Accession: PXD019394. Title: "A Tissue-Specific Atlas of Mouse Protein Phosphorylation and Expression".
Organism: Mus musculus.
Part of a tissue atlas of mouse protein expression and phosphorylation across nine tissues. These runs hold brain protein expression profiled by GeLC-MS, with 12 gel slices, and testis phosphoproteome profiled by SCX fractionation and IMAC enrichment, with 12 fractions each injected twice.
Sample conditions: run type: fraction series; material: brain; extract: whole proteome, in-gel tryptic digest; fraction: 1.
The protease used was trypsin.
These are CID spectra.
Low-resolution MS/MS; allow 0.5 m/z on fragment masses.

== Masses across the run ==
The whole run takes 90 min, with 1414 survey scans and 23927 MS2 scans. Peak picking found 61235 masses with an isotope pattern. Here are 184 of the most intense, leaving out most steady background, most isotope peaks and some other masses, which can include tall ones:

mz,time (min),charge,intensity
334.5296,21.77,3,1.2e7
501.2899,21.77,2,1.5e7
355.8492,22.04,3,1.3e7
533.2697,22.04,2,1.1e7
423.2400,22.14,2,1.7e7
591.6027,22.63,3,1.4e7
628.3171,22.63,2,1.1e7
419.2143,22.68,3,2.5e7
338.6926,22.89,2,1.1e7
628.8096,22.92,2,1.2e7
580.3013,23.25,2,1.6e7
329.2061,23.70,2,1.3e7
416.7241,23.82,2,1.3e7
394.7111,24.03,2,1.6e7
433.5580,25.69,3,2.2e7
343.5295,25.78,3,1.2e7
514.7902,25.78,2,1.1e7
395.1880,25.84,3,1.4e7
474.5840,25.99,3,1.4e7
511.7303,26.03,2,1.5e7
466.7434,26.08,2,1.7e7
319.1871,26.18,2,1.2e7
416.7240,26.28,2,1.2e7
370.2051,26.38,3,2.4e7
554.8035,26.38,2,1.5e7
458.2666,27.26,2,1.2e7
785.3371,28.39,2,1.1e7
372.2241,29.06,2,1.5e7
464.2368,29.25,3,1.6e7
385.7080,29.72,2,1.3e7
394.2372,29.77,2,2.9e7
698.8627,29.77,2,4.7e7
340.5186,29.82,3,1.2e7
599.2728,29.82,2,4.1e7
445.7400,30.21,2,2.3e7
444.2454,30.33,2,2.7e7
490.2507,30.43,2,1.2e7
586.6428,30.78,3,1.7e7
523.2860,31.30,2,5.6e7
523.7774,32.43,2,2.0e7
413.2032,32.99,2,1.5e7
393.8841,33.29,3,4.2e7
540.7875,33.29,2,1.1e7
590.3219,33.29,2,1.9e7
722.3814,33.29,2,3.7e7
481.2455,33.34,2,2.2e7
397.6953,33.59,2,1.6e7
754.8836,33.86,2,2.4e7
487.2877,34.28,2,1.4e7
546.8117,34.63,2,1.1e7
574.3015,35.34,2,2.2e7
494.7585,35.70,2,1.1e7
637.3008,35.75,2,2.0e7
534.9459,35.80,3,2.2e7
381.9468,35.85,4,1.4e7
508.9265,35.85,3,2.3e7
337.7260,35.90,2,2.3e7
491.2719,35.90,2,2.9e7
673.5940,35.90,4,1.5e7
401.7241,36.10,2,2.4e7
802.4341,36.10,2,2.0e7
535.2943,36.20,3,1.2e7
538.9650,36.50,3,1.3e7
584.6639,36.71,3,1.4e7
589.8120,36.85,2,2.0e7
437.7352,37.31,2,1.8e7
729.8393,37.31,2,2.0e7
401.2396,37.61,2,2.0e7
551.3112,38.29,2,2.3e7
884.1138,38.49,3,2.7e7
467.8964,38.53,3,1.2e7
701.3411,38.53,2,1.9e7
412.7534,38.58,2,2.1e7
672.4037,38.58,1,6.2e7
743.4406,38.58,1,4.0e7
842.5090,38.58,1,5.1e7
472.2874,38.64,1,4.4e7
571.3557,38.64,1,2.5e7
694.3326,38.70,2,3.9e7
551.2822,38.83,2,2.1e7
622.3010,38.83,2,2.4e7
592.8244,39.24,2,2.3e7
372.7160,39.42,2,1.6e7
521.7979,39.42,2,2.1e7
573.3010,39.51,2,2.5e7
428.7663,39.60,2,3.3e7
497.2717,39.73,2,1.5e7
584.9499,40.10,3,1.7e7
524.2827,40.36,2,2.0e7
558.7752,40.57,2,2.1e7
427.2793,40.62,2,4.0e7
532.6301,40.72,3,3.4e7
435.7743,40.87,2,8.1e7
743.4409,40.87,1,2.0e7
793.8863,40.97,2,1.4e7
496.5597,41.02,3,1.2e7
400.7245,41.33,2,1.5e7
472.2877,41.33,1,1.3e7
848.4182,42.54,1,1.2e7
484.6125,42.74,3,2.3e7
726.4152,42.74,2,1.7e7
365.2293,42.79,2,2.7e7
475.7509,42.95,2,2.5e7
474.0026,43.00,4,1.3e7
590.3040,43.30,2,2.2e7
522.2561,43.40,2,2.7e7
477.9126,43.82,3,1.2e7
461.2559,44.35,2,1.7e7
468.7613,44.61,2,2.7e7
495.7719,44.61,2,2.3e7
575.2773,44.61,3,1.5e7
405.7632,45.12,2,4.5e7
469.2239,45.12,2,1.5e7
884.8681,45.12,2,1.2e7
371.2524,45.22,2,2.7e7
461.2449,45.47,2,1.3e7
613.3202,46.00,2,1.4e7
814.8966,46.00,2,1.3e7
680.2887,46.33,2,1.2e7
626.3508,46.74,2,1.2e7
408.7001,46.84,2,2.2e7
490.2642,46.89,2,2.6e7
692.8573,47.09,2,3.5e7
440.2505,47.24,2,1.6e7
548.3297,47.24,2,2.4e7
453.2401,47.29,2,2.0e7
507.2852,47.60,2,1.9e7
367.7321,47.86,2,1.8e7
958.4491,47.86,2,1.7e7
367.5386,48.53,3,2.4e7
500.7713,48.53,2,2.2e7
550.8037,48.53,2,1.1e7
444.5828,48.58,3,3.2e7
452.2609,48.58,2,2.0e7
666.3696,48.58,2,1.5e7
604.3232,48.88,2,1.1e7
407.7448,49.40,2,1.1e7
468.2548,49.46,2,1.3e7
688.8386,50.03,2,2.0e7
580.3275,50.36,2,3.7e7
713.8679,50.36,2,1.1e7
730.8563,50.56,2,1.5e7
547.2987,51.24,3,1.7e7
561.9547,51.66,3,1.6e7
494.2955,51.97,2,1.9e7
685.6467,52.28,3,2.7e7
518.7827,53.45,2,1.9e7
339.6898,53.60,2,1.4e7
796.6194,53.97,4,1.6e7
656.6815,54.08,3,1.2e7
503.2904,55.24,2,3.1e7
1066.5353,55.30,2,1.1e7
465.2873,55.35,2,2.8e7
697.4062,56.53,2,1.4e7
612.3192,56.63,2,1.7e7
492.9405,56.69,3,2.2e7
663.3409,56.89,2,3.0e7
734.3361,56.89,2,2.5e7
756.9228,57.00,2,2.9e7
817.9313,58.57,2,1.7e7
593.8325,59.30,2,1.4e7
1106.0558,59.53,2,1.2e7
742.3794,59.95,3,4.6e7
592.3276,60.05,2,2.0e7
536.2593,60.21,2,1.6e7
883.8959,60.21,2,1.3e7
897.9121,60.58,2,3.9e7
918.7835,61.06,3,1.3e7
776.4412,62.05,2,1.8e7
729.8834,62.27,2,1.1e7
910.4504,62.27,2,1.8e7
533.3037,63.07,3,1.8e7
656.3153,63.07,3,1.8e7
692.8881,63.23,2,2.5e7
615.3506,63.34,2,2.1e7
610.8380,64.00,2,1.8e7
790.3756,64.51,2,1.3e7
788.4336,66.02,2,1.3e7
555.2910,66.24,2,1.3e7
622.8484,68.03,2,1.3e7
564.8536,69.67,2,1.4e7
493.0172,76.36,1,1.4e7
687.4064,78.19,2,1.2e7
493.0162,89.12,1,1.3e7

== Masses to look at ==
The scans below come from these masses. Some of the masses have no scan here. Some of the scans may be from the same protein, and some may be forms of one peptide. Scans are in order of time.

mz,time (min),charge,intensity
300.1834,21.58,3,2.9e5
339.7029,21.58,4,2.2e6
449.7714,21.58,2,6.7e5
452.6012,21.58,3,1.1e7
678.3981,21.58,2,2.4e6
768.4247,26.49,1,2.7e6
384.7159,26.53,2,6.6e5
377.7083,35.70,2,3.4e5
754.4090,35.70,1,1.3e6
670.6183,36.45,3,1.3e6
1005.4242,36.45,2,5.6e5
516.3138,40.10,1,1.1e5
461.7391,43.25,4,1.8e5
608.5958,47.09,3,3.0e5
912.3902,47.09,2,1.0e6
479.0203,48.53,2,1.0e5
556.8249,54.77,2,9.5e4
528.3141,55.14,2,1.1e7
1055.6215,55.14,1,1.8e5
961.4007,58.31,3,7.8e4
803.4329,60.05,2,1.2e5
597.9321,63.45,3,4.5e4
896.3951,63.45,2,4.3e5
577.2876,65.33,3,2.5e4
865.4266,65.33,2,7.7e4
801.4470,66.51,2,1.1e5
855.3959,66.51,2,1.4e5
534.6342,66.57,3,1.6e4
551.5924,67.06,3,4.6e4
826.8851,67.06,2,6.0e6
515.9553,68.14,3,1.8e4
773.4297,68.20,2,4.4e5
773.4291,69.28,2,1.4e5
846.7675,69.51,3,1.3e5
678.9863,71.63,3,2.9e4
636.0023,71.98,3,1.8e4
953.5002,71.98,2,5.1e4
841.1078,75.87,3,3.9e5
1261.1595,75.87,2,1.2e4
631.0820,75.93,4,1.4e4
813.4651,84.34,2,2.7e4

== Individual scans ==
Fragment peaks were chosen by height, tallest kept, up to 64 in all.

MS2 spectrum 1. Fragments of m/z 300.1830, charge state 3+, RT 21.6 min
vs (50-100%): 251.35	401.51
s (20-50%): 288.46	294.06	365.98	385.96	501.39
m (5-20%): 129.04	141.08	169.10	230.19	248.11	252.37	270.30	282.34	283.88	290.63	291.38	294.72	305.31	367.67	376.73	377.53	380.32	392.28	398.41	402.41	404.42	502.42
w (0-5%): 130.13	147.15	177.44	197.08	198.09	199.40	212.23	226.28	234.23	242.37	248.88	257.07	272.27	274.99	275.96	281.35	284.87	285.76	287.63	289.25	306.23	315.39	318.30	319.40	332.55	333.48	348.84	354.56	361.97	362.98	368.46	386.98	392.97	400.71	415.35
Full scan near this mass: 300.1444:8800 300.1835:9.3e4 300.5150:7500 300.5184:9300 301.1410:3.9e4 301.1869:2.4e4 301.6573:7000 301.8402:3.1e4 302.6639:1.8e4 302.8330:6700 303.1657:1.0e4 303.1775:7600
Candidate sequences:
* PATKPVASK (0.99)
Source protein: Microtubule-associated protein 1B (Map1b, P14873)
Marked peaks: 401.51 [y8²⁺] | 251.35 [y5²⁺] | 365.98 [y7²⁺] | 501.39 [y5] | 404.42 [y4] | 305.31 [y3] | 169.10 [b2] | 270.30 [b3] | 398.41 [b4] | 502.42 [y5 13C] | 234.23 [y2] | 147.15 [y1]

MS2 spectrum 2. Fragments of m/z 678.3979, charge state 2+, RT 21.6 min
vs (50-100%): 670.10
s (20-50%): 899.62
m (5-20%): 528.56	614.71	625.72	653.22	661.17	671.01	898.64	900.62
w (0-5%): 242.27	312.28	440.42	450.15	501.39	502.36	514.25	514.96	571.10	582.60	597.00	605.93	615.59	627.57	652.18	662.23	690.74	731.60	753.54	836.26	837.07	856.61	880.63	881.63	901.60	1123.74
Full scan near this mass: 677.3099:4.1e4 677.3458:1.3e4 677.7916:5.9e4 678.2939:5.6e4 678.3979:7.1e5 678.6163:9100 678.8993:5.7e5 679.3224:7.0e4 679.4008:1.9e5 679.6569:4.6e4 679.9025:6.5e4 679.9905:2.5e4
Candidate sequences:
* ESLKPATKPVASK (0.90)
Source protein: Microtubule-associated protein 1B (Map1b, P14873)
Marked peaks: 898.64 [y9] | 514.25 [y10²⁺] | 881.63 [y9-NH3] | 501.39 [y5]

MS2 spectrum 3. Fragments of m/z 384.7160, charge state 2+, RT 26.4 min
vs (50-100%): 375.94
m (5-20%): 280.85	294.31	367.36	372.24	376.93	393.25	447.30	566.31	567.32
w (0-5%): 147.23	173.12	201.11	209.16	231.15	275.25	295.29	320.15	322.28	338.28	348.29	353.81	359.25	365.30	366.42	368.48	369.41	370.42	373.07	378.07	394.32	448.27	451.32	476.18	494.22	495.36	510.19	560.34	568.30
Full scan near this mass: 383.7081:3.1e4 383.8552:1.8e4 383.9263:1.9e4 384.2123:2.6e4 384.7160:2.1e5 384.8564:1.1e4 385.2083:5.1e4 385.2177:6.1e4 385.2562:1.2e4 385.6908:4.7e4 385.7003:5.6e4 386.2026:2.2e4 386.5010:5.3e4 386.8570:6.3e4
Candidate sequences:
* [Gln->pyro-Glu]-QPLATQK (0.99)
Source protein: Microtubule-associated protein 1B (Map1b, P14873)
Marked peaks: 375.94 [parent-H2O²⁺] | 447.30 [y4] | 294.31 [a3] | 393.25 [b4] | 280.85 [y5²⁺] | 494.22 [b5] | 275.25 [y2] | 448.27 [y4 13C] | 365.30 [a4] | 322.28 [b3] | 560.34 [y5] | 394.32 [b4 13C] | 495.36 [b5 13C]

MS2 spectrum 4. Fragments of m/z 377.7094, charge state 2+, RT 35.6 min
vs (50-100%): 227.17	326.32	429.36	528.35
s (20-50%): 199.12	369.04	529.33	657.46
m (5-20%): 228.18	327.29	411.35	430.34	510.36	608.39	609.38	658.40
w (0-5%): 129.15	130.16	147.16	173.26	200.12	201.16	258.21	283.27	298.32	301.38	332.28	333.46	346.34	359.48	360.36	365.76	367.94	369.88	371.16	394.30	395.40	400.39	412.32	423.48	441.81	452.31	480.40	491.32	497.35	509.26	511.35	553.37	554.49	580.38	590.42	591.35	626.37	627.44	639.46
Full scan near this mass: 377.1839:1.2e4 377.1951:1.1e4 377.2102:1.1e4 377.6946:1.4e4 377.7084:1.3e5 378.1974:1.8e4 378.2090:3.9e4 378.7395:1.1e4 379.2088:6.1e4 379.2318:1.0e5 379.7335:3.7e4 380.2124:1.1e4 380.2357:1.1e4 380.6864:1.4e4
Candidate sequences:
* PEVPGQK (0.99)
Source protein: Microtubule-associated protein 1B (Map1b, P14873)
Marked peaks: 429.36 [y4] | 528.35 [y5] | 227.17 [b2] | 326.32 [b3] | 369.04 [parent-H2O²⁺] | 657.46 [y6] | 199.12 [a2] | 529.33 [y5 13C] | 430.34 [y4 13C] | 608.39 [b6] | 510.36 [y5-H2O] | 658.40 [y6 13C] | 411.35 [y4-H2O] | 147.16 [y1] | 129.15 [y1-H2O] | 332.28 [y3] | 480.40 [b5]

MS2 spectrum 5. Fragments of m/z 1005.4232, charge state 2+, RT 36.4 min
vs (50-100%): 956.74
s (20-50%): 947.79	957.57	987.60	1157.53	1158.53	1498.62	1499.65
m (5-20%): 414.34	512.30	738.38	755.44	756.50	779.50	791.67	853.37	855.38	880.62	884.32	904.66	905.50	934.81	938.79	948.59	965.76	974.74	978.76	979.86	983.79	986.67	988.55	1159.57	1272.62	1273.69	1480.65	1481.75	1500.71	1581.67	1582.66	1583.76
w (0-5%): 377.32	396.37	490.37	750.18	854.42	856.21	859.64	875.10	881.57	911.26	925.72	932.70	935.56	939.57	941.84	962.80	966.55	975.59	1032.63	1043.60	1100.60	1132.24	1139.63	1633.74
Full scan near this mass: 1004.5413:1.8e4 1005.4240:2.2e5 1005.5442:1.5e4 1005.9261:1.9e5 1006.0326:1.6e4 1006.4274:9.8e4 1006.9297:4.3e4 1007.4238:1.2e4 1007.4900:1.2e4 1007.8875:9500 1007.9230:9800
Candidate sequences:
* TTKT[Phospho]PEDGGYTC[Carbamidomethyl]EITEK (0.95)
Source protein: a variant or close relative of Microtubule-associated protein 1B (Map1b, P14873)
Marked peaks: 956.74 [parent-H3PO4²⁺] | 1157.53 [y10] | 1498.62 [y13] | 1499.65 [y13 13C] | 1158.53 [y10 13C] | 1582.66 [y14-H3PO4 13C] | 853.37 [b7] | 1581.67 [y14-H3PO4] | 904.66 [y15²⁺] | 1272.62 [y11] | 755.44 [b7-H3PO4] | 791.67 [y14-H3PO4²⁺] | 414.34 [b4-H3PO4] | 855.38 [y15-H3PO4²⁺] | 1481.75 [y13-NH3] | 880.62 [y7] | 756.50 [b7-H3PO4 13C] | 779.50 [y6] | 512.30 [b4] | 738.38 [b6] | 1480.65 [y13-H2O] | 1273.69 [y11 13C] | 854.42 [b7 13C] | 1032.63 [b10-H3PO4] | 1043.60 [y8] | 1139.63 [y10-H2O] | 1100.60 [y9] | 1633.74 [b14] | 377.32 [y3] | 490.37 [y4] | 881.57 [y7 13C]

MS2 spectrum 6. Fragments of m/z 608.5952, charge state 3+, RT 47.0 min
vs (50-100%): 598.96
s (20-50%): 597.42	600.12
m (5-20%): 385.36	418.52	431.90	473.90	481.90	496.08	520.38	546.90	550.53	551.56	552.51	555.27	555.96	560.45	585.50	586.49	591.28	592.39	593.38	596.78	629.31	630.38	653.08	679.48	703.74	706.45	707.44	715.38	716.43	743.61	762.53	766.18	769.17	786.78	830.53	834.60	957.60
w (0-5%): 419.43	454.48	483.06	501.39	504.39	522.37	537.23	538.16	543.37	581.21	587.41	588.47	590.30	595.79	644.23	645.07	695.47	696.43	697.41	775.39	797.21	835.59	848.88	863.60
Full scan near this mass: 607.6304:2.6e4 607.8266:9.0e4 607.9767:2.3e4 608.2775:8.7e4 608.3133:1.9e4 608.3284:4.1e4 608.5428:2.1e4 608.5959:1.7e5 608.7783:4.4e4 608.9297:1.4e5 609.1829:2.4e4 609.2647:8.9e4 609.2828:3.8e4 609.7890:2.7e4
Candidate sequences:
* EM[Oxidation]QYFM[Oxidation]QQWTGTNK (0.90)
Source protein: Microtubule-associated protein 1B (Map1b, P14873)
Marked peaks: 431.90 [b6²⁺] | 706.45 [y6] | 653.08 [b9²⁺] | 520.38 [y5] | 555.27 [y9²⁺] | 830.53 [b13-H2O²⁺] | 715.38 [b5] | 496.08 [b7²⁺] | 707.44 [y6 13C] | 834.60 [y7]

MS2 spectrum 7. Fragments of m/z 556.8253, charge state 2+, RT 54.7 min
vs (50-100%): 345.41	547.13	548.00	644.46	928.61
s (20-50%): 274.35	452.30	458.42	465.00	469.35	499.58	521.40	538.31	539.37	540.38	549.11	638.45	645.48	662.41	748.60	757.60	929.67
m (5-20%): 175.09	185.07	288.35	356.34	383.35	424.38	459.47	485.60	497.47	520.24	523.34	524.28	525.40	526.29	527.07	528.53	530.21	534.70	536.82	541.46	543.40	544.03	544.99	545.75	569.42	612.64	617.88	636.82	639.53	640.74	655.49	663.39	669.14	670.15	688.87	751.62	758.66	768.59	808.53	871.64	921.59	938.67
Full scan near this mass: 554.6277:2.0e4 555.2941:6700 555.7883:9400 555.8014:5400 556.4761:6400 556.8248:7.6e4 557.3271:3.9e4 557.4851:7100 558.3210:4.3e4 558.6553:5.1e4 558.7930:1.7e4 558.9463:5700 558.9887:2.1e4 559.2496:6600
Candidate sequences:
* AIGNIE[Carbamidomethyl]LGIR (0.90)
Source protein: Microtubule-associated protein 1B (Map1b, P14873)
Marked peaks: 928.61 [y8] | 644.46 [y5] | 548.00 [parent-H2O²⁺] | 345.41 [y3] | 458.42 [y4] | 929.67 [y8 13C] | 465.00 [y8²⁺] | 521.40 [y9²⁺] | 469.35 [b5] | 645.48 [y5 13C] | 757.60 [y6] | 638.45 [b6-NH3] | 655.49 [b6] | 871.64 [y7] | 768.59 [b7] | 459.47 [y4 13C] | 288.35 [y2] | 808.53 [b8-NH3] | 938.67 [b9] | 356.34 [b4] | 175.09 [y1] | 921.59 [b9-NH3] | 639.53 [b6-NH3 13C] | 758.66 [y6 13C]

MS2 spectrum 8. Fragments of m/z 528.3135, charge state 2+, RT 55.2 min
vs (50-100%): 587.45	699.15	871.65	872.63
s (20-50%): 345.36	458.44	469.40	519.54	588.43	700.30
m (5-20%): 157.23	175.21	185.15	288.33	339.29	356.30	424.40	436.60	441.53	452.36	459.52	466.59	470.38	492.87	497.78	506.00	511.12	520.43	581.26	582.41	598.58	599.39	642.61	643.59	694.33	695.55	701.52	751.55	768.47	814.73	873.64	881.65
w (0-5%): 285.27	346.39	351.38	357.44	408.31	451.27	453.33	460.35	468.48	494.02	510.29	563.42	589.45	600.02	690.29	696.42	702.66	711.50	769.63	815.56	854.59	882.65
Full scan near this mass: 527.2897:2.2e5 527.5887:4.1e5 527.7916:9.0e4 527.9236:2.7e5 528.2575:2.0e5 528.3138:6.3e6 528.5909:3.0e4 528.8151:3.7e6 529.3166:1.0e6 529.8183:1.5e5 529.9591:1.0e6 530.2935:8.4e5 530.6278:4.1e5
Relative to scan 7, this peptide measures about 57.02 Da lighter. The peaks in common include scan 7's b4, b5, y1, y2, y3 and y4. Shifted by that mass: that scan's b6 to 598.58, b7 to 711.50, b9 to 881.65, y5 to 587.45, y7 to 814.73.
Candidate sequences:
* AIGNIELGIR (0.99)
Source protein: Microtubule-associated protein 1B (Map1b, P14873)
Marked peaks: 871.65 [y8] | 587.45 [y5] | 872.63 [y8 13C] | 519.54 [parent-H2O²⁺] | 345.36 [y3] | 469.40 [b5] | 588.43 [y5 13C] | 458.44 [y4] | 452.36 [b5-NH3] | 185.15 [b2] | 881.65 [b9] | 436.60 [y8²⁺] | 356.30 [b4] | 598.58 [b6] | 157.23 [a2 or y1-H2O] | 492.87 [y9²⁺] | 814.73 [y7] | 339.29 [b4-NH3] | 459.52 [y4 13C] | 470.38 [b5 13C] | 175.21 [y1] | 768.47 [b8] | 751.55 [b8-NH3] | 288.33 [y2] | 711.50 [b7] | 882.65 [b9 13C] | 453.33 [b5-NH3 13C] | 815.56 [y7 13C] | 854.59 [y8-NH3] | 769.63 [b8 13C] | 357.44 [b4 13C]

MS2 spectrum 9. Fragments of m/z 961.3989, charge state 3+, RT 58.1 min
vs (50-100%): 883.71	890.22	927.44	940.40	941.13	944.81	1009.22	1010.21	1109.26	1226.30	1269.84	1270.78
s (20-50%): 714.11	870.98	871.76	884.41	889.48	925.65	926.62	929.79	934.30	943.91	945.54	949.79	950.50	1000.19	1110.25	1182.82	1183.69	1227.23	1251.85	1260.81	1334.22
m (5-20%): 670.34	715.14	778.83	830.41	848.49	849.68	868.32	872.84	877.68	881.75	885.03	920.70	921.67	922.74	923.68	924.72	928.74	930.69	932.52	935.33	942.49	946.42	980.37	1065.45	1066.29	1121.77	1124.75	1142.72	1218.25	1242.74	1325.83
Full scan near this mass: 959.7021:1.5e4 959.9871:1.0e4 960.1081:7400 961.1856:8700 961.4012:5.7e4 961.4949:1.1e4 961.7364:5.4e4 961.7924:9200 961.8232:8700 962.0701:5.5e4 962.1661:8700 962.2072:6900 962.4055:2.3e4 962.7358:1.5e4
Candidate sequences:
* SEQSSM[Oxidation]SIEFGQESPEHSFAM[Oxidation]DFSR (0.99)
Source protein: a variant or close relative of Microtubule-associated protein 1B (Map1b, P14873)
Marked peaks: 1009.22 [y17²⁺] | 1269.84 [y22²⁺] | 1109.26 [y19²⁺] | 1226.30 [y21²⁺] | 870.98 [y15²⁺] | 714.11 [y12²⁺] | 889.48 [y7] | 1182.82 [y20²⁺] | 1065.45 [y18²⁺] | 670.34 [y11²⁺]

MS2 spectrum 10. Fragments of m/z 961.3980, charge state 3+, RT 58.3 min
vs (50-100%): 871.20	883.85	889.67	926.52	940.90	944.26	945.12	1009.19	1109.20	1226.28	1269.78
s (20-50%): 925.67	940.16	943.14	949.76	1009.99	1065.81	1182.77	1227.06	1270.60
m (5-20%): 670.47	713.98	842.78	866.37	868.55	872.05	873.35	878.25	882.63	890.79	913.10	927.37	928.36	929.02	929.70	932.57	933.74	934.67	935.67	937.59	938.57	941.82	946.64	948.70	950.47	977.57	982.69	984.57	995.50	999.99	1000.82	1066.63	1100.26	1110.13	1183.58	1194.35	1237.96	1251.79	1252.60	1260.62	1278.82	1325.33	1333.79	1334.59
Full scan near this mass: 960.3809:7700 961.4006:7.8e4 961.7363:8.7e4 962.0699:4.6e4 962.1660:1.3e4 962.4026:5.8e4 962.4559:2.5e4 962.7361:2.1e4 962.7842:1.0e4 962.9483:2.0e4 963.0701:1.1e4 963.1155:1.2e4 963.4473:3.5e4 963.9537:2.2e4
The same precursor as scan 9 and at about the same time. Recurring here: scan 9's y12²⁺, y15²⁺, y17²⁺, y18²⁺, y19²⁺, y20²⁺, y21²⁺ and y22²⁺.
Candidate sequences:
* SEQSSM[Oxidation]SIEFGQESPEHSFAM[Oxidation]DFSR (0.98)
Source protein: a variant or close relative of Microtubule-associated protein 1B (Map1b, P14873)
Marked peaks: 889.67 [y23³⁺ or y7] | 1269.78 [y22²⁺] | 1009.19 [y17²⁺] | 1226.28 [y21²⁺] | 1109.20 [y19²⁺] | 944.26 [y16²⁺] | 871.20 [y15²⁺] | 1065.81 [y18²⁺] | 1182.77 [y20²⁺] | 713.98 [y12²⁺] | 670.47 [y11²⁺] | 1333.79 [y23²⁺] | 866.37 [b8] | 995.50 [b9] | 977.57 [b9-H2O] | 932.57 [y24³⁺]

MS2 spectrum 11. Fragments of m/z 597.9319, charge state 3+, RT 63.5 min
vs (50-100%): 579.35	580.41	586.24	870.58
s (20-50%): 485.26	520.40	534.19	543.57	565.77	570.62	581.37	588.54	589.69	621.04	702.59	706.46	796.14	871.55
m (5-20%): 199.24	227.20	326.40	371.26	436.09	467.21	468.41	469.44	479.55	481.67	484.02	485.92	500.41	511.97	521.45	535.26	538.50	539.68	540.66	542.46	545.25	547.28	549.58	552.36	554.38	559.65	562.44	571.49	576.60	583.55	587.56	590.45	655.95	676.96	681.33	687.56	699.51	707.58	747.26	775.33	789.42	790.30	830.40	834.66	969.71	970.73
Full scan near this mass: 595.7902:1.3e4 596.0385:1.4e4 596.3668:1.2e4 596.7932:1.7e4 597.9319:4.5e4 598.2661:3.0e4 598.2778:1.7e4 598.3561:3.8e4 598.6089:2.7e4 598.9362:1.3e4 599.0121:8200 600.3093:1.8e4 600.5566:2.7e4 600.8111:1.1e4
Candidate sequences:
* EMQYFMQQWTGTNK (0.99)
Source protein: Microtubule-associated protein 1B (Map1b, P14873)
Marked peaks: 621.04 [y10²⁺] | 702.59 [y11²⁺] | 520.40 [y5] | 706.46 [y6] | 534.19 [b4-H2O] | 547.28 [y9²⁺] | 687.56 [b10²⁺] | 481.67 [y8²⁺] | 521.45 [y5 13C] | 707.58 [y6 13C] | 830.40 [b6] | 552.36 [b4] | 681.33 [b5-H2O]

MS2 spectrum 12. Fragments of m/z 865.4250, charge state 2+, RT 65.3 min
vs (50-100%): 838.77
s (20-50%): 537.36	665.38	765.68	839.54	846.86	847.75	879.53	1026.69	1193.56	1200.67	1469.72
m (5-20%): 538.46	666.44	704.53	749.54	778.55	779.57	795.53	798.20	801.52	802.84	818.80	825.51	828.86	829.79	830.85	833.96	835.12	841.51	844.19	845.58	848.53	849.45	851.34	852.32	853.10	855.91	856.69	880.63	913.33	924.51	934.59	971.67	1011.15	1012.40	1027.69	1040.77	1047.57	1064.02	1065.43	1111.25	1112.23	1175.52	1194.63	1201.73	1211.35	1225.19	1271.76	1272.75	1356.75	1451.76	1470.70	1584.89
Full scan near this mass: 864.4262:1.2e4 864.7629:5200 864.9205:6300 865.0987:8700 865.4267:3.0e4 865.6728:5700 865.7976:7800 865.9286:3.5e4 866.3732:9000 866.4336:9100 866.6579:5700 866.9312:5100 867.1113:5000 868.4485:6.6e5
Candidate sequences:
* SIEEAC[Propionamide]FTLQYLNK (0.90)
Source protein: Microtubule-associated protein 1B (Map1b, P14873)
Marked peaks: 1200.67 [y9] | 537.36 [y4] | 665.38 [y5] | 1026.69 [y8] | 765.68 [y12²⁺] | 1469.72 [b12] | 879.53 [y7] | 1193.56 [b10] | 778.55 [y6] | 1027.69 [y8 13C] | 1201.73 [y9 13C] | 880.63 [y7 13C] | 1065.43 [b9] | 1271.76 [y10] | 851.34 [b7] | 1470.70 [b12 13C] | 1194.63 [b10 13C] | 1047.57 [b9-H2O] | 666.44 [y5 13C] | 538.46 [y4 13C] | 1356.75 [b11] | 1451.76 [b12-H2O] | 1272.75 [y10 13C] | 924.51 [a8] | 1175.52 [b10-H2O] | 934.59 [b8-H2O] | 704.53 [b6]

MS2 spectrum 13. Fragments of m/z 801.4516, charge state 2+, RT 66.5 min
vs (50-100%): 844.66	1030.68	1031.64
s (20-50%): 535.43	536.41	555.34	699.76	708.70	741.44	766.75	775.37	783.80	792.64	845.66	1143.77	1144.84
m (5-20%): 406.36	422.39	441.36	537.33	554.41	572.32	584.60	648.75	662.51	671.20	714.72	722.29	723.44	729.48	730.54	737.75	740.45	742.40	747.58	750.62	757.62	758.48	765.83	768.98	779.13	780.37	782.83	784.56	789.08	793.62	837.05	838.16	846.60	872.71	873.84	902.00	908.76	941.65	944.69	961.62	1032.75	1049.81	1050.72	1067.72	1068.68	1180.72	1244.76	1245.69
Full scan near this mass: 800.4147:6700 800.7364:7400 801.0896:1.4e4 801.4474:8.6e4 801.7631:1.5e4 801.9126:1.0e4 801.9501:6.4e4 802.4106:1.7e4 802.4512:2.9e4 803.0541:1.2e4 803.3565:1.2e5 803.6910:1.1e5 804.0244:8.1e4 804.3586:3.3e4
Candidate sequences:
* SVGNTIE[Carbamidomethyl]PVILFQK (0.90)
Source protein: Microtubule-associated protein 1B (Map1b, P14873)
Marked peaks: 844.66 [y7] | 1030.68 [y8] | 1031.64 [y8 13C] | 792.64 [parent-H2O²⁺] | 845.66 [y7 13C] | 535.43 [y4] | 1143.77 [y9] | 708.70 [y12²⁺] | 741.44 [b7-NH3] | 1144.84 [y9 13C] | 555.34 [b6-NH3] | 1067.72 [b10] | 554.41 [b6-H2O] | 740.45 [b7-H2O] | 422.39 [y3] | 572.32 [b6] | 742.40 [b7-NH3 13C] | 1180.72 [b11] | 1068.68 [b10 13C] | 1050.72 [b10-NH3] | 747.58 [y6] | 1244.76 [y10] | 729.48 [y6-H2O] | 1245.69 [y10 13C] | 441.36 [b5-H2O]

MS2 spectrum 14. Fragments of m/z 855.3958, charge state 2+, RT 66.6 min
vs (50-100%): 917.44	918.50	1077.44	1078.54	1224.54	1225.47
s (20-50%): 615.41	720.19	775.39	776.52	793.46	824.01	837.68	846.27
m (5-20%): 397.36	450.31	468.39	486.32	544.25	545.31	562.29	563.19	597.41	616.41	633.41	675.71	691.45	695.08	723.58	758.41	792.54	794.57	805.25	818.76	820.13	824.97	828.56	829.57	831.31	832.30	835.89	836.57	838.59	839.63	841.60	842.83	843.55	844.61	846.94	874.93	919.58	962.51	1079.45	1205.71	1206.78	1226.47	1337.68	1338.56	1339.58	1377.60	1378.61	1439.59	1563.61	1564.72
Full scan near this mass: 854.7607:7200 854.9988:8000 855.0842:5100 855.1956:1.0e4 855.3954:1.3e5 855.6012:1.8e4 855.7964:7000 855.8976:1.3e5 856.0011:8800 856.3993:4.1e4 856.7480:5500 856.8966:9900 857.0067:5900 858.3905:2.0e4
Candidate sequences:
* ASLTLFC[Carbamidomethyl]PEEGD[Carbamidomethyl]WK (0.85)
* something else (0.15)
Source protein: Microtubule-associated protein 1B (Map1b, P14873)
Marked peaks: 1077.44 [y8] | 917.44 [y7] | 1224.54 [y9] | 1225.47 [y9 13C] | 1078.54 [y8 13C] | 918.50 [y7 13C] | 615.41 [b6-H2O] | 776.52 [y12²⁺] | 846.27 [parent-H2O²⁺] | 793.46 [b7] | 775.39 [b7-H2O] | 720.19 [y11²⁺] | 633.41 [b6] | 1337.68 [y10] | 468.39 [b5-H2O] | 562.29 [y4] | 1338.56 [y10 13C] | 486.32 [b5] | 794.57 [b7 13C] | 450.31 [y7-H2O²⁺] | 1564.72 [b13 13C] | 1563.61 [b13] | 544.25 [y4-H2O] | 1205.71 [b11] | 691.45 [y5] | 1377.60 [b12] | 820.13 [y13²⁺] | 563.19 [y4 13C]

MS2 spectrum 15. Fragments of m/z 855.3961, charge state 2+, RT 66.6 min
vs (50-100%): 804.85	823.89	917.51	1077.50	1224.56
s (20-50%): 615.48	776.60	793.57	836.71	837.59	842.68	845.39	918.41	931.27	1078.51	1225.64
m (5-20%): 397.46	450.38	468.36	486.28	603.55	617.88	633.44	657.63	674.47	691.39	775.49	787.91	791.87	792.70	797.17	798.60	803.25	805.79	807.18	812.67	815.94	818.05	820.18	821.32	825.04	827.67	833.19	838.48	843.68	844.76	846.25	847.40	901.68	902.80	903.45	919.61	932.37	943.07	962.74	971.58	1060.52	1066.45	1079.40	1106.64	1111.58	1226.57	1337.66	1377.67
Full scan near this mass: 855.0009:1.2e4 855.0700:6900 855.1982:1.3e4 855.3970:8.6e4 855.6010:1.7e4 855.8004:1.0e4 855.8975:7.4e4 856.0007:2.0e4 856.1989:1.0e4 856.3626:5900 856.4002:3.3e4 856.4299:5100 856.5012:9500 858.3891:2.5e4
Candidate sequences:
* ASLTLFC[Carbamidomethyl]PEE[Carbamidomethyl]GDWK (0.35)
* ASLTLFC[Carbamidomethyl]PEEGD[Carbamidomethyl]WK (0.35)
* something else (0.30)
The site of the modification is ambiguous.
Source protein: Microtubule-associated protein 1B (Map1b, P14873), if the peptide is right
Marked peaks under the best match: 917.51 [y7] | 1224.56 [y9] | 1077.50 [y8] | 1078.51 [y8 13C] | 776.60 [y12²⁺] | 1225.64 [y9 13C] | 918.41 [y7 13C] | 793.57 [b7] | 615.48 [b6-H2O] | 775.49 [b7-H2O] | 820.18 [y13²⁺ or y6] | 633.44 [b6] | 468.36 [b5-H2O] | 1377.67 [b12] | 1337.66 [y10] | 691.39 [y5] | 486.28 [b5]

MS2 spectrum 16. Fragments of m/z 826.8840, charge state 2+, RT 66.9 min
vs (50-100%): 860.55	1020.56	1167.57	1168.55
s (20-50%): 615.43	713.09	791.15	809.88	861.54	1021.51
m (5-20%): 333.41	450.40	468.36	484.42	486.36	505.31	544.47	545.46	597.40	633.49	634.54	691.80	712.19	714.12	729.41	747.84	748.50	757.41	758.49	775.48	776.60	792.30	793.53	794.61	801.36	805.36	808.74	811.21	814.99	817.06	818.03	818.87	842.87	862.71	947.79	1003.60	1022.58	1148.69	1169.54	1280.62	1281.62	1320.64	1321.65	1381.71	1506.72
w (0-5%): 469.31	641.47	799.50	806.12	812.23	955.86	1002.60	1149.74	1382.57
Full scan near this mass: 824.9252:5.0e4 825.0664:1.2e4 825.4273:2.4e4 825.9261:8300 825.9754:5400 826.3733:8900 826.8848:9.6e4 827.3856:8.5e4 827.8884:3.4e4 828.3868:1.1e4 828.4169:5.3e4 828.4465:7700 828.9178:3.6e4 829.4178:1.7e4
Against scan 14, the neutral mass is about 57.02 Da lighter. The peaks in common include scan 14's b5, b6 and b7. Moved by the same mass: that scan's b11 to 1148.69 (b10 here), b12 to 1320.64, b13 to 1506.72, y4 to 505.31, y7 to 860.55.
Candidate sequences:
* ASLTLFC[Carbamidomethyl]PEEGDWK (0.99)
Source protein: Microtubule-associated protein 1B (Map1b, P14873)
Marked peaks: 1020.56 [y8] | 1167.57 [y9] | 860.55 [y7] | 1168.55 [y9 13C] | 1021.51 [y8 13C] | 861.54 [y7 13C] | 615.43 [b6-H2O] | 793.53 [b7] | 468.36 [b5-H2O] | 775.48 [b7-H2O] | 633.49 [b6] | 818.03 [parent-H2O²⁺] | 1280.62 [y10] | 1281.62 [y10 13C] | 794.61 [b7 13C] | 776.60 [b7-H2O 13C] | 1320.64 [b12] | 505.31 [y4] | 333.41 [y2] | 747.84 [y12²⁺] | 1321.65 [b12 13C] | 1381.71 [y11] | 486.36 [b5] | 1148.69 [b10] | 1003.60 [y8-NH3] | 1506.72 [b13] | 1149.74 [b10 13C] | 1382.57 [y11 13C] | 469.31 [b5-H2O 13C]

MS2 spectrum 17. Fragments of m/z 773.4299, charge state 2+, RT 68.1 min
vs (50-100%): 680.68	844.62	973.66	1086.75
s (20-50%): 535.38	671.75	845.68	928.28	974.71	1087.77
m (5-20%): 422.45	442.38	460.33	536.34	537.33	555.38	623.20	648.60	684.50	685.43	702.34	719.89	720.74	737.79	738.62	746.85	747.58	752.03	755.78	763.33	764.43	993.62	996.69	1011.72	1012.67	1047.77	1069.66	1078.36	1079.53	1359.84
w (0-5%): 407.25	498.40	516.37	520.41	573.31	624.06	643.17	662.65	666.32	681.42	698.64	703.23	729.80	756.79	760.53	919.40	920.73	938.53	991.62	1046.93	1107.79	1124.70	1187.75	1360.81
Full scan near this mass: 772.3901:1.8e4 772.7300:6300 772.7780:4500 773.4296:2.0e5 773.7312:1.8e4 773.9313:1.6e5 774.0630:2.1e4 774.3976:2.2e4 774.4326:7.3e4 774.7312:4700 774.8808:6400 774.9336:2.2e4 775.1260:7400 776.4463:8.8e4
Compared with scan 13, this peptide measures about 56.04 Da lighter. Shared peaks include scan 13's y3, y4, y6 and y7. Shifted by that mass, divided by the ion's charge: scan 13's b10 to 1011.72, b11 to 1124.70, y12²⁺ to 680.68.
Candidate sequences:
* SVGN[Deamidated]TIEPVILFQK (0.95)
Source protein: Microtubule-associated protein 1B (Map1b, P14873)
Marked peaks: 680.68 [y12²⁺] | 1086.75 [y9] | 973.66 [y8] | 844.62 [y7] | 671.75 [y12-H2O²⁺] | 845.68 [y7 13C] | 535.38 [y4] | 1087.77 [y9 13C] | 974.71 [y8 13C] | 764.43 [parent-H2O²⁺] | 702.34 [b7] | 422.45 [y3] | 648.60 [y5] | 555.38 [b6-H2O] | 1011.72 [b10] | 684.50 [b7-H2O] | 993.62 [b10-H2O] | 1012.67 [b10 13C] | 460.33 [b5] | 1069.66 [y9-NH3] | 747.58 [y6] | 536.34 [y4 13C] | 442.38 [b5-H2O] | 1359.84 [y12] | 703.23 [b7 13C] | 1124.70 [b11] | 1187.75 [y10] | 1107.79 [b11-NH3] | 1360.81 [y12 13C] | 573.31 [b6]

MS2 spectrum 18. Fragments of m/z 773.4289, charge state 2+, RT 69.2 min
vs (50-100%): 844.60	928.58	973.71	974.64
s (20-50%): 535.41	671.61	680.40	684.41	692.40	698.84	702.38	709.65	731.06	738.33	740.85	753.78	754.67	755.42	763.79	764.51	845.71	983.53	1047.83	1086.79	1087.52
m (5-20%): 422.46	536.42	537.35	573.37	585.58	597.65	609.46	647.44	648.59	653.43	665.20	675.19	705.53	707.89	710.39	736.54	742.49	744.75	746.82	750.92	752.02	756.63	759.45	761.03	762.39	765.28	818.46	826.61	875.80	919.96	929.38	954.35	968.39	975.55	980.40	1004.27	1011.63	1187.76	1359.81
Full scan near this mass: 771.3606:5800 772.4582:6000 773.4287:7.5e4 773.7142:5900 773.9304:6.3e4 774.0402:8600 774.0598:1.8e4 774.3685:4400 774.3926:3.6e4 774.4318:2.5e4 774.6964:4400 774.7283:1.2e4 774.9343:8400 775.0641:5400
The same precursor as scan 17. The peaks in common include that scan's y3, y4, y5, y7, y8, y9, y10 and y12.
Candidate sequences:
* SVGN[Deamidated]TIEPVILFQK (0.98)
Source protein: Microtubule-associated protein 1B (Map1b, P14873)
Marked peaks: 844.60 [y7] | 973.71 [y8] | 845.71 [y7 13C] | 671.61 [y12-H2O²⁺] | 764.51 [parent-H2O²⁺] | 1086.79 [y9] | 535.41 [y4] | 684.41 [b7-H2O] | 702.38 [b7] | 422.46 [y3] | 573.37 [b6] | 1011.63 [b10] | 648.59 [y5] | 1187.76 [y10] | 1359.81 [y12]

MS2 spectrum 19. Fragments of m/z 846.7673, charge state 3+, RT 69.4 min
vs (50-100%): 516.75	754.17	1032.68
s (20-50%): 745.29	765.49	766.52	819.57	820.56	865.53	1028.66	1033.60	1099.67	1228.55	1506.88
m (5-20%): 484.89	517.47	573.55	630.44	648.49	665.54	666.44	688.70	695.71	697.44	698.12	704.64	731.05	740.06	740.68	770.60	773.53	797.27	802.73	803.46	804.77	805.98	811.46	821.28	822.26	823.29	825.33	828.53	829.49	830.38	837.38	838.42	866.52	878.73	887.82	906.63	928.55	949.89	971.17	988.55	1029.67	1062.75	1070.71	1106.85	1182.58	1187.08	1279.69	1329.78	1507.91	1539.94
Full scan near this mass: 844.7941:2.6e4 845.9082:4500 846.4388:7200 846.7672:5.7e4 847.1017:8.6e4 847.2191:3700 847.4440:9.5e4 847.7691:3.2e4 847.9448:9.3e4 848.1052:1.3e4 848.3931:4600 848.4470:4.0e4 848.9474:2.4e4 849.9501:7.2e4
Candidate sequences:
* VDSILLTHIGDDNLPGIN[Deamidated]SM[Oxidation]LQR (0.90)
* VDSILLTHIGDDNLPGINSM[Oxidation]LQ[Deamidated]R (0.05)
The site of the modification is ambiguous.
Source protein: Microtubule-associated protein 1B (Map1b, P14873)
Marked peaks under the best match: 1032.68 [y9] | 754.17 [b14²⁺] | 516.75 [y9²⁺ or b10-H2O²⁺] | 1506.88 [b14] | 765.49 [y6] | 1033.60 [y9 13C] | 745.29 [b14-H2O²⁺ or y13²⁺] | 887.82 [b17²⁺] | 697.44 [b13²⁺] | 1507.91 [b14 13C] | 822.26 [b16-H2O²⁺ or y15-NH3²⁺] | 878.73 [y7 or b17-H2O²⁺] | 949.89 [y17²⁺] | 1182.58 [b22²⁺] | 630.44 [y11²⁺] | 988.55 [b19²⁺] | 573.55 [y10²⁺] | 1279.69 [b12] | 802.73 [b15²⁺]

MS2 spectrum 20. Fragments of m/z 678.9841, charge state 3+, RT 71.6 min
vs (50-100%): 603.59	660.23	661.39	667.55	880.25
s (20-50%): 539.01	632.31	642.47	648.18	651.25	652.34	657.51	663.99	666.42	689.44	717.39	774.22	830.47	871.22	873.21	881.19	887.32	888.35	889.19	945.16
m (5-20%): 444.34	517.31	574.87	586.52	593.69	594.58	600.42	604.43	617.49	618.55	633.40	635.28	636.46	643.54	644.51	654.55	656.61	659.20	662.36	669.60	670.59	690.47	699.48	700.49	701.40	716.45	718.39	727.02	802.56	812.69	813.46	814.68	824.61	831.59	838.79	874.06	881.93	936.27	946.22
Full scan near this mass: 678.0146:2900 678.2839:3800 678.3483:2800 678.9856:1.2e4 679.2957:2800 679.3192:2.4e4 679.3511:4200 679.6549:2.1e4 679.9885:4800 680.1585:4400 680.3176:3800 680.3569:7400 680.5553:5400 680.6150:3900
Candidate sequences:
* SWDTNLIEC[Carbamidomethyl]NLD[Carbamidomethyl]QELK (0.60)
* SWDTNLIEC[Carbamidomethyl]NLDQE[Carbamidomethyl]LK (0.10)
* something else (0.30)
The site of the modification is ambiguous.
Source protein: Microtubule-associated protein 1B (Map1b, P14873), if the peptide is right
Marked peaks under the best match: 660.23 [y10²⁺] | 603.59 [y9²⁺] | 888.35 [b14²⁺] | 945.16 [b15²⁺] | 689.44 [y5] | 717.39 [b6] | 539.01 [y8²⁺] | 830.47 [b7] | 517.31 [y4] | 716.45 [y11²⁺] | 831.59 [b7 13C] | 617.49 [b10²⁺] | 802.56 [y6] | 690.47 [y5 13C] | 718.39 [b6 13C]

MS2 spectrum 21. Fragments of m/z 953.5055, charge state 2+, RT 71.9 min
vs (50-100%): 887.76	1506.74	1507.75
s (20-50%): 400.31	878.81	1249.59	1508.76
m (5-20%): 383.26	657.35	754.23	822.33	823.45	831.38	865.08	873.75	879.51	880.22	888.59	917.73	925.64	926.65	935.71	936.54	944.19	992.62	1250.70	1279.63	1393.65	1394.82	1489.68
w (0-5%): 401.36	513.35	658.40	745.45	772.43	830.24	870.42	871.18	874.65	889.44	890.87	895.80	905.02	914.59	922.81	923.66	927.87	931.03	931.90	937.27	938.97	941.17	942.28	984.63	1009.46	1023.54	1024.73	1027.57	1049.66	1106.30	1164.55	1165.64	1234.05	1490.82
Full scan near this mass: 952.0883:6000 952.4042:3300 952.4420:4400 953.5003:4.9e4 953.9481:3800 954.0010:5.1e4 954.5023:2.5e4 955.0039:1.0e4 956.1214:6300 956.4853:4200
Relative to scan 19, the neutral mass is about 632.28 Da lighter. The peaks in common include that scan's b12, b14 and b17²⁺. Shifted by that mass: scan 19's y9 to 400.31 (y4 here).
Candidate sequences:
* VDSILLTHIGDDNLPGIN (0.90)
Source protein: Microtubule-associated protein 1B (Map1b, P14873)
Marked peaks: 1506.74 [b14] | 887.76 [b17²⁺] | 1507.75 [b14 13C] | 400.31 [y4] | 879.51 [b8] | 831.38 [b16²⁺] | 383.26 [y4-NH3] | 1279.63 [b12] | 1393.65 [b13] | 1394.82 [b13 13C] | 992.62 [b9] | 1489.68 [b14-NH3] | 401.36 [y4 13C] | 513.35 [y5] | 1027.57 [y10] | 1009.46 [y10-H2O] | 1049.66 [b10] | 1490.82 [b14-NH3 13C]

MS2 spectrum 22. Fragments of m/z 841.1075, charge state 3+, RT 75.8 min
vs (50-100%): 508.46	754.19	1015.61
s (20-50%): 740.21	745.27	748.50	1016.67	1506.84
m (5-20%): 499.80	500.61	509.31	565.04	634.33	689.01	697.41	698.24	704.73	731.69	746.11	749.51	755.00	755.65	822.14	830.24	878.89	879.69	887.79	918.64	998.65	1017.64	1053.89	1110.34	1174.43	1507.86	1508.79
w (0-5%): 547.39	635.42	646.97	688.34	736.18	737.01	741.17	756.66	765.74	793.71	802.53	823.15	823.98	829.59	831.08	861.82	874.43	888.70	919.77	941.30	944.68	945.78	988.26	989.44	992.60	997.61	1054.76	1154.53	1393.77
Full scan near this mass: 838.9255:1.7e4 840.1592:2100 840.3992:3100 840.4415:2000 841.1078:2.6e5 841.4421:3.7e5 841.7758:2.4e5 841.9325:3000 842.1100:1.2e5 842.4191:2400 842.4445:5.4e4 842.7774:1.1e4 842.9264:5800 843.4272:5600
Compared with scan 21, this peptide measures about 615.30 Da heavier. Shared peaks include that scan's b8, b9, b13, b14 and b17²⁺. Moved by the same mass: scan 21's y4 to 1015.61 (y9 here).
Candidate sequences:
* VDSILLTHIGDDNLPGINSMLQR (0.99)
Source protein: Microtubule-associated protein 1B (Map1b, P14873)
Marked peaks: 754.19 [b14²⁺] | 1015.61 [y9] | 508.46 [y9²⁺] | 1016.67 [y9 13C] | 745.27 [b14-H2O²⁺] | 748.50 [y6] | 1506.84 [b14] | 1507.86 [b14 13C] | 697.41 [b13²⁺] | 749.51 [y6 13C] | 887.79 [b17²⁺] | 998.65 [y9-NH3] | 1174.43 [b22²⁺] | 879.69 [b8] | 918.64 [y8] | 634.33 [y5] | 1110.34 [b21²⁺] | 765.74 [y14²⁺] | 1393.77 [b13] | 944.68 [b18²⁺] | 547.39 [y4] | 919.77 [y8 13C] | 988.26 [b19²⁺] | 992.60 [b9] | 635.42 [y5 13C] | 941.30 [y17²⁺]

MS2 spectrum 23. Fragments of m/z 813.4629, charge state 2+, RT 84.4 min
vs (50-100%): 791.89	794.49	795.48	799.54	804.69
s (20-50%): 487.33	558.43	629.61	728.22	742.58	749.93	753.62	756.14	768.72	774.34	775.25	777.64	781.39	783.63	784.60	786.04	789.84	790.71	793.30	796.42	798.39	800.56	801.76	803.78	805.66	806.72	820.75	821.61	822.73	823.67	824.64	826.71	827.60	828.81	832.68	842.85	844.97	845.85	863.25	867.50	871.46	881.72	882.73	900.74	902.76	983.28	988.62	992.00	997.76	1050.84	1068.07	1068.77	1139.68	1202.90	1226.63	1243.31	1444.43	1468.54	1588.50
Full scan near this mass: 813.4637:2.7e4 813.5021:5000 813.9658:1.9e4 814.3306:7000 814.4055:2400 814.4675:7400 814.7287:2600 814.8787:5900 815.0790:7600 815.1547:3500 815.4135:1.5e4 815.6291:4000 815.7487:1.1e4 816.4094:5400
Candidate sequences:
* ATTAAVVAAAGIAASGPVK (0.45)
* something else (0.55)
Source protein: Microtubule-associated protein 1B (Map1b, P14873), if the peptide is right
Marked peaks: 804.69 [parent-H2O²⁺] | 799.54 [y9] | 1226.63 [b15] | 742.58 [y8] | 629.61 [y7] | 558.43 [y6] | 487.33 [y5] | 997.76 [b12] | 1139.68 [b14] | 1068.77 [b13]

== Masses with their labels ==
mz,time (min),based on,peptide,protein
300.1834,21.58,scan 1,PATKPVASK,Map1b
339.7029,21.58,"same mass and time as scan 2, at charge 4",ESLKPATKPVASK,Map1b
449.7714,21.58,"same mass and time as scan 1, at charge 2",PATKPVASK,Map1b
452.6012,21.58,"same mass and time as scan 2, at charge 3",ESLKPATKPVASK,Map1b
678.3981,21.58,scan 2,ESLKPATKPVASK,Map1b
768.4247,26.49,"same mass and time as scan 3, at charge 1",[Gln->pyro-Glu]-QPLATQK,Map1b
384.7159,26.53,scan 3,[Gln->pyro-Glu]-QPLATQK,Map1b
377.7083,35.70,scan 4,PEVPGQK,Map1b
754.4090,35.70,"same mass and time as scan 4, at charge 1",PEVPGQK,Map1b
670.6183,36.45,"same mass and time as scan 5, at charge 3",TTKT[Phospho]PEDGGYTC[Carbamidomethyl]EITEK,a variant or close relative of Map1b
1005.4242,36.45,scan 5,TTKT[Phospho]PEDGGYTC[Carbamidomethyl]EITEK,a variant or close relative of Map1b
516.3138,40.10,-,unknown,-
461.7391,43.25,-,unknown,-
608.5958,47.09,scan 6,EM[Oxidation]QYFM[Oxidation]QQWTGTNK,Map1b
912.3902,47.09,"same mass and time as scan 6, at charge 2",EM[Oxidation]QYFM[Oxidation]QQWTGTNK,Map1b
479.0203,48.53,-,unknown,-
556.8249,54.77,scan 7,AIGNIE[Carbamidomethyl]LGIR,Map1b
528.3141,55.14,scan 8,AIGNIELGIR,Map1b
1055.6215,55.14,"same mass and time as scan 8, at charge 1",AIGNIELGIR,Map1b
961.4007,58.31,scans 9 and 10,SEQSSM[Oxidation]SIEFGQESPEHSFAM[Oxidation]DFSR,a variant or close relative of Map1b
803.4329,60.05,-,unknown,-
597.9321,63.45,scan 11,EMQYFMQQWTGTNK,Map1b
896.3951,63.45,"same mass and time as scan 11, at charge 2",EMQYFMQQWTGTNK,Map1b
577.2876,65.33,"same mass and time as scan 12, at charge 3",SIEEAC[Propionamide]FTLQYLNK,Map1b
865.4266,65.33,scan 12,SIEEAC[Propionamide]FTLQYLNK,Map1b
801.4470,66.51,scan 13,SVGNTIE[Carbamidomethyl]PVILFQK,Map1b
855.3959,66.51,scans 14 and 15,ASLTLFC[Carbamidomethyl]PEEGD[Carbamidomethyl]WK,Map1b
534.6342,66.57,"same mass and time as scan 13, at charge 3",SVGNTIE[Carbamidomethyl]PVILFQK,Map1b
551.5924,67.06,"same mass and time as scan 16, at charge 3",ASLTLFC[Carbamidomethyl]PEEGDWK,Map1b
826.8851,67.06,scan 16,ASLTLFC[Carbamidomethyl]PEEGDWK,Map1b
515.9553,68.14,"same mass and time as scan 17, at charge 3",SVGN[Deamidated]TIEPVILFQK,Map1b
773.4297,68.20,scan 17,SVGN[Deamidated]TIEPVILFQK,Map1b
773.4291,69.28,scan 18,SVGN[Deamidated]TIEPVILFQK,Map1b
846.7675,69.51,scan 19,VDSILLTHIGDDNLPGIN[Deamidated]SM[Oxidation]LQR (site uncertain),Map1b
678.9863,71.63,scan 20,SWDTNLIEC[Carbamidomethyl]NLD[Carbamidomethyl]QELK (uncertain),"Map1b, if the peptide is right"
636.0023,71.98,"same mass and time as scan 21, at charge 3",VDSILLTHIGDDNLPGIN,Map1b
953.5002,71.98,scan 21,VDSILLTHIGDDNLPGIN,Map1b
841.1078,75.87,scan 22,VDSILLTHIGDDNLPGINSMLQR,Map1b
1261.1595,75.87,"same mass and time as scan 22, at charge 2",VDSILLTHIGDDNLPGINSMLQR,Map1b
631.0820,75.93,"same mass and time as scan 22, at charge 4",VDSILLTHIGDDNLPGINSMLQR,Map1b
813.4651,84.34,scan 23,ATTAAVVAAAGIAASGPVK (only a guess),"Map1b, if the peptide is right"

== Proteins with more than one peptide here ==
- Scans 1, 2, 3, 4, 5, 6, 7, 8, 9, 10, 11, 12, 13, 14, 16, 17, 18, 19, 21 and 22: 13 peptides of Microtubule-associated protein 1B (Map1b, P14873) or of its close relatives. Scans 15, 20 and 23 may belong here too.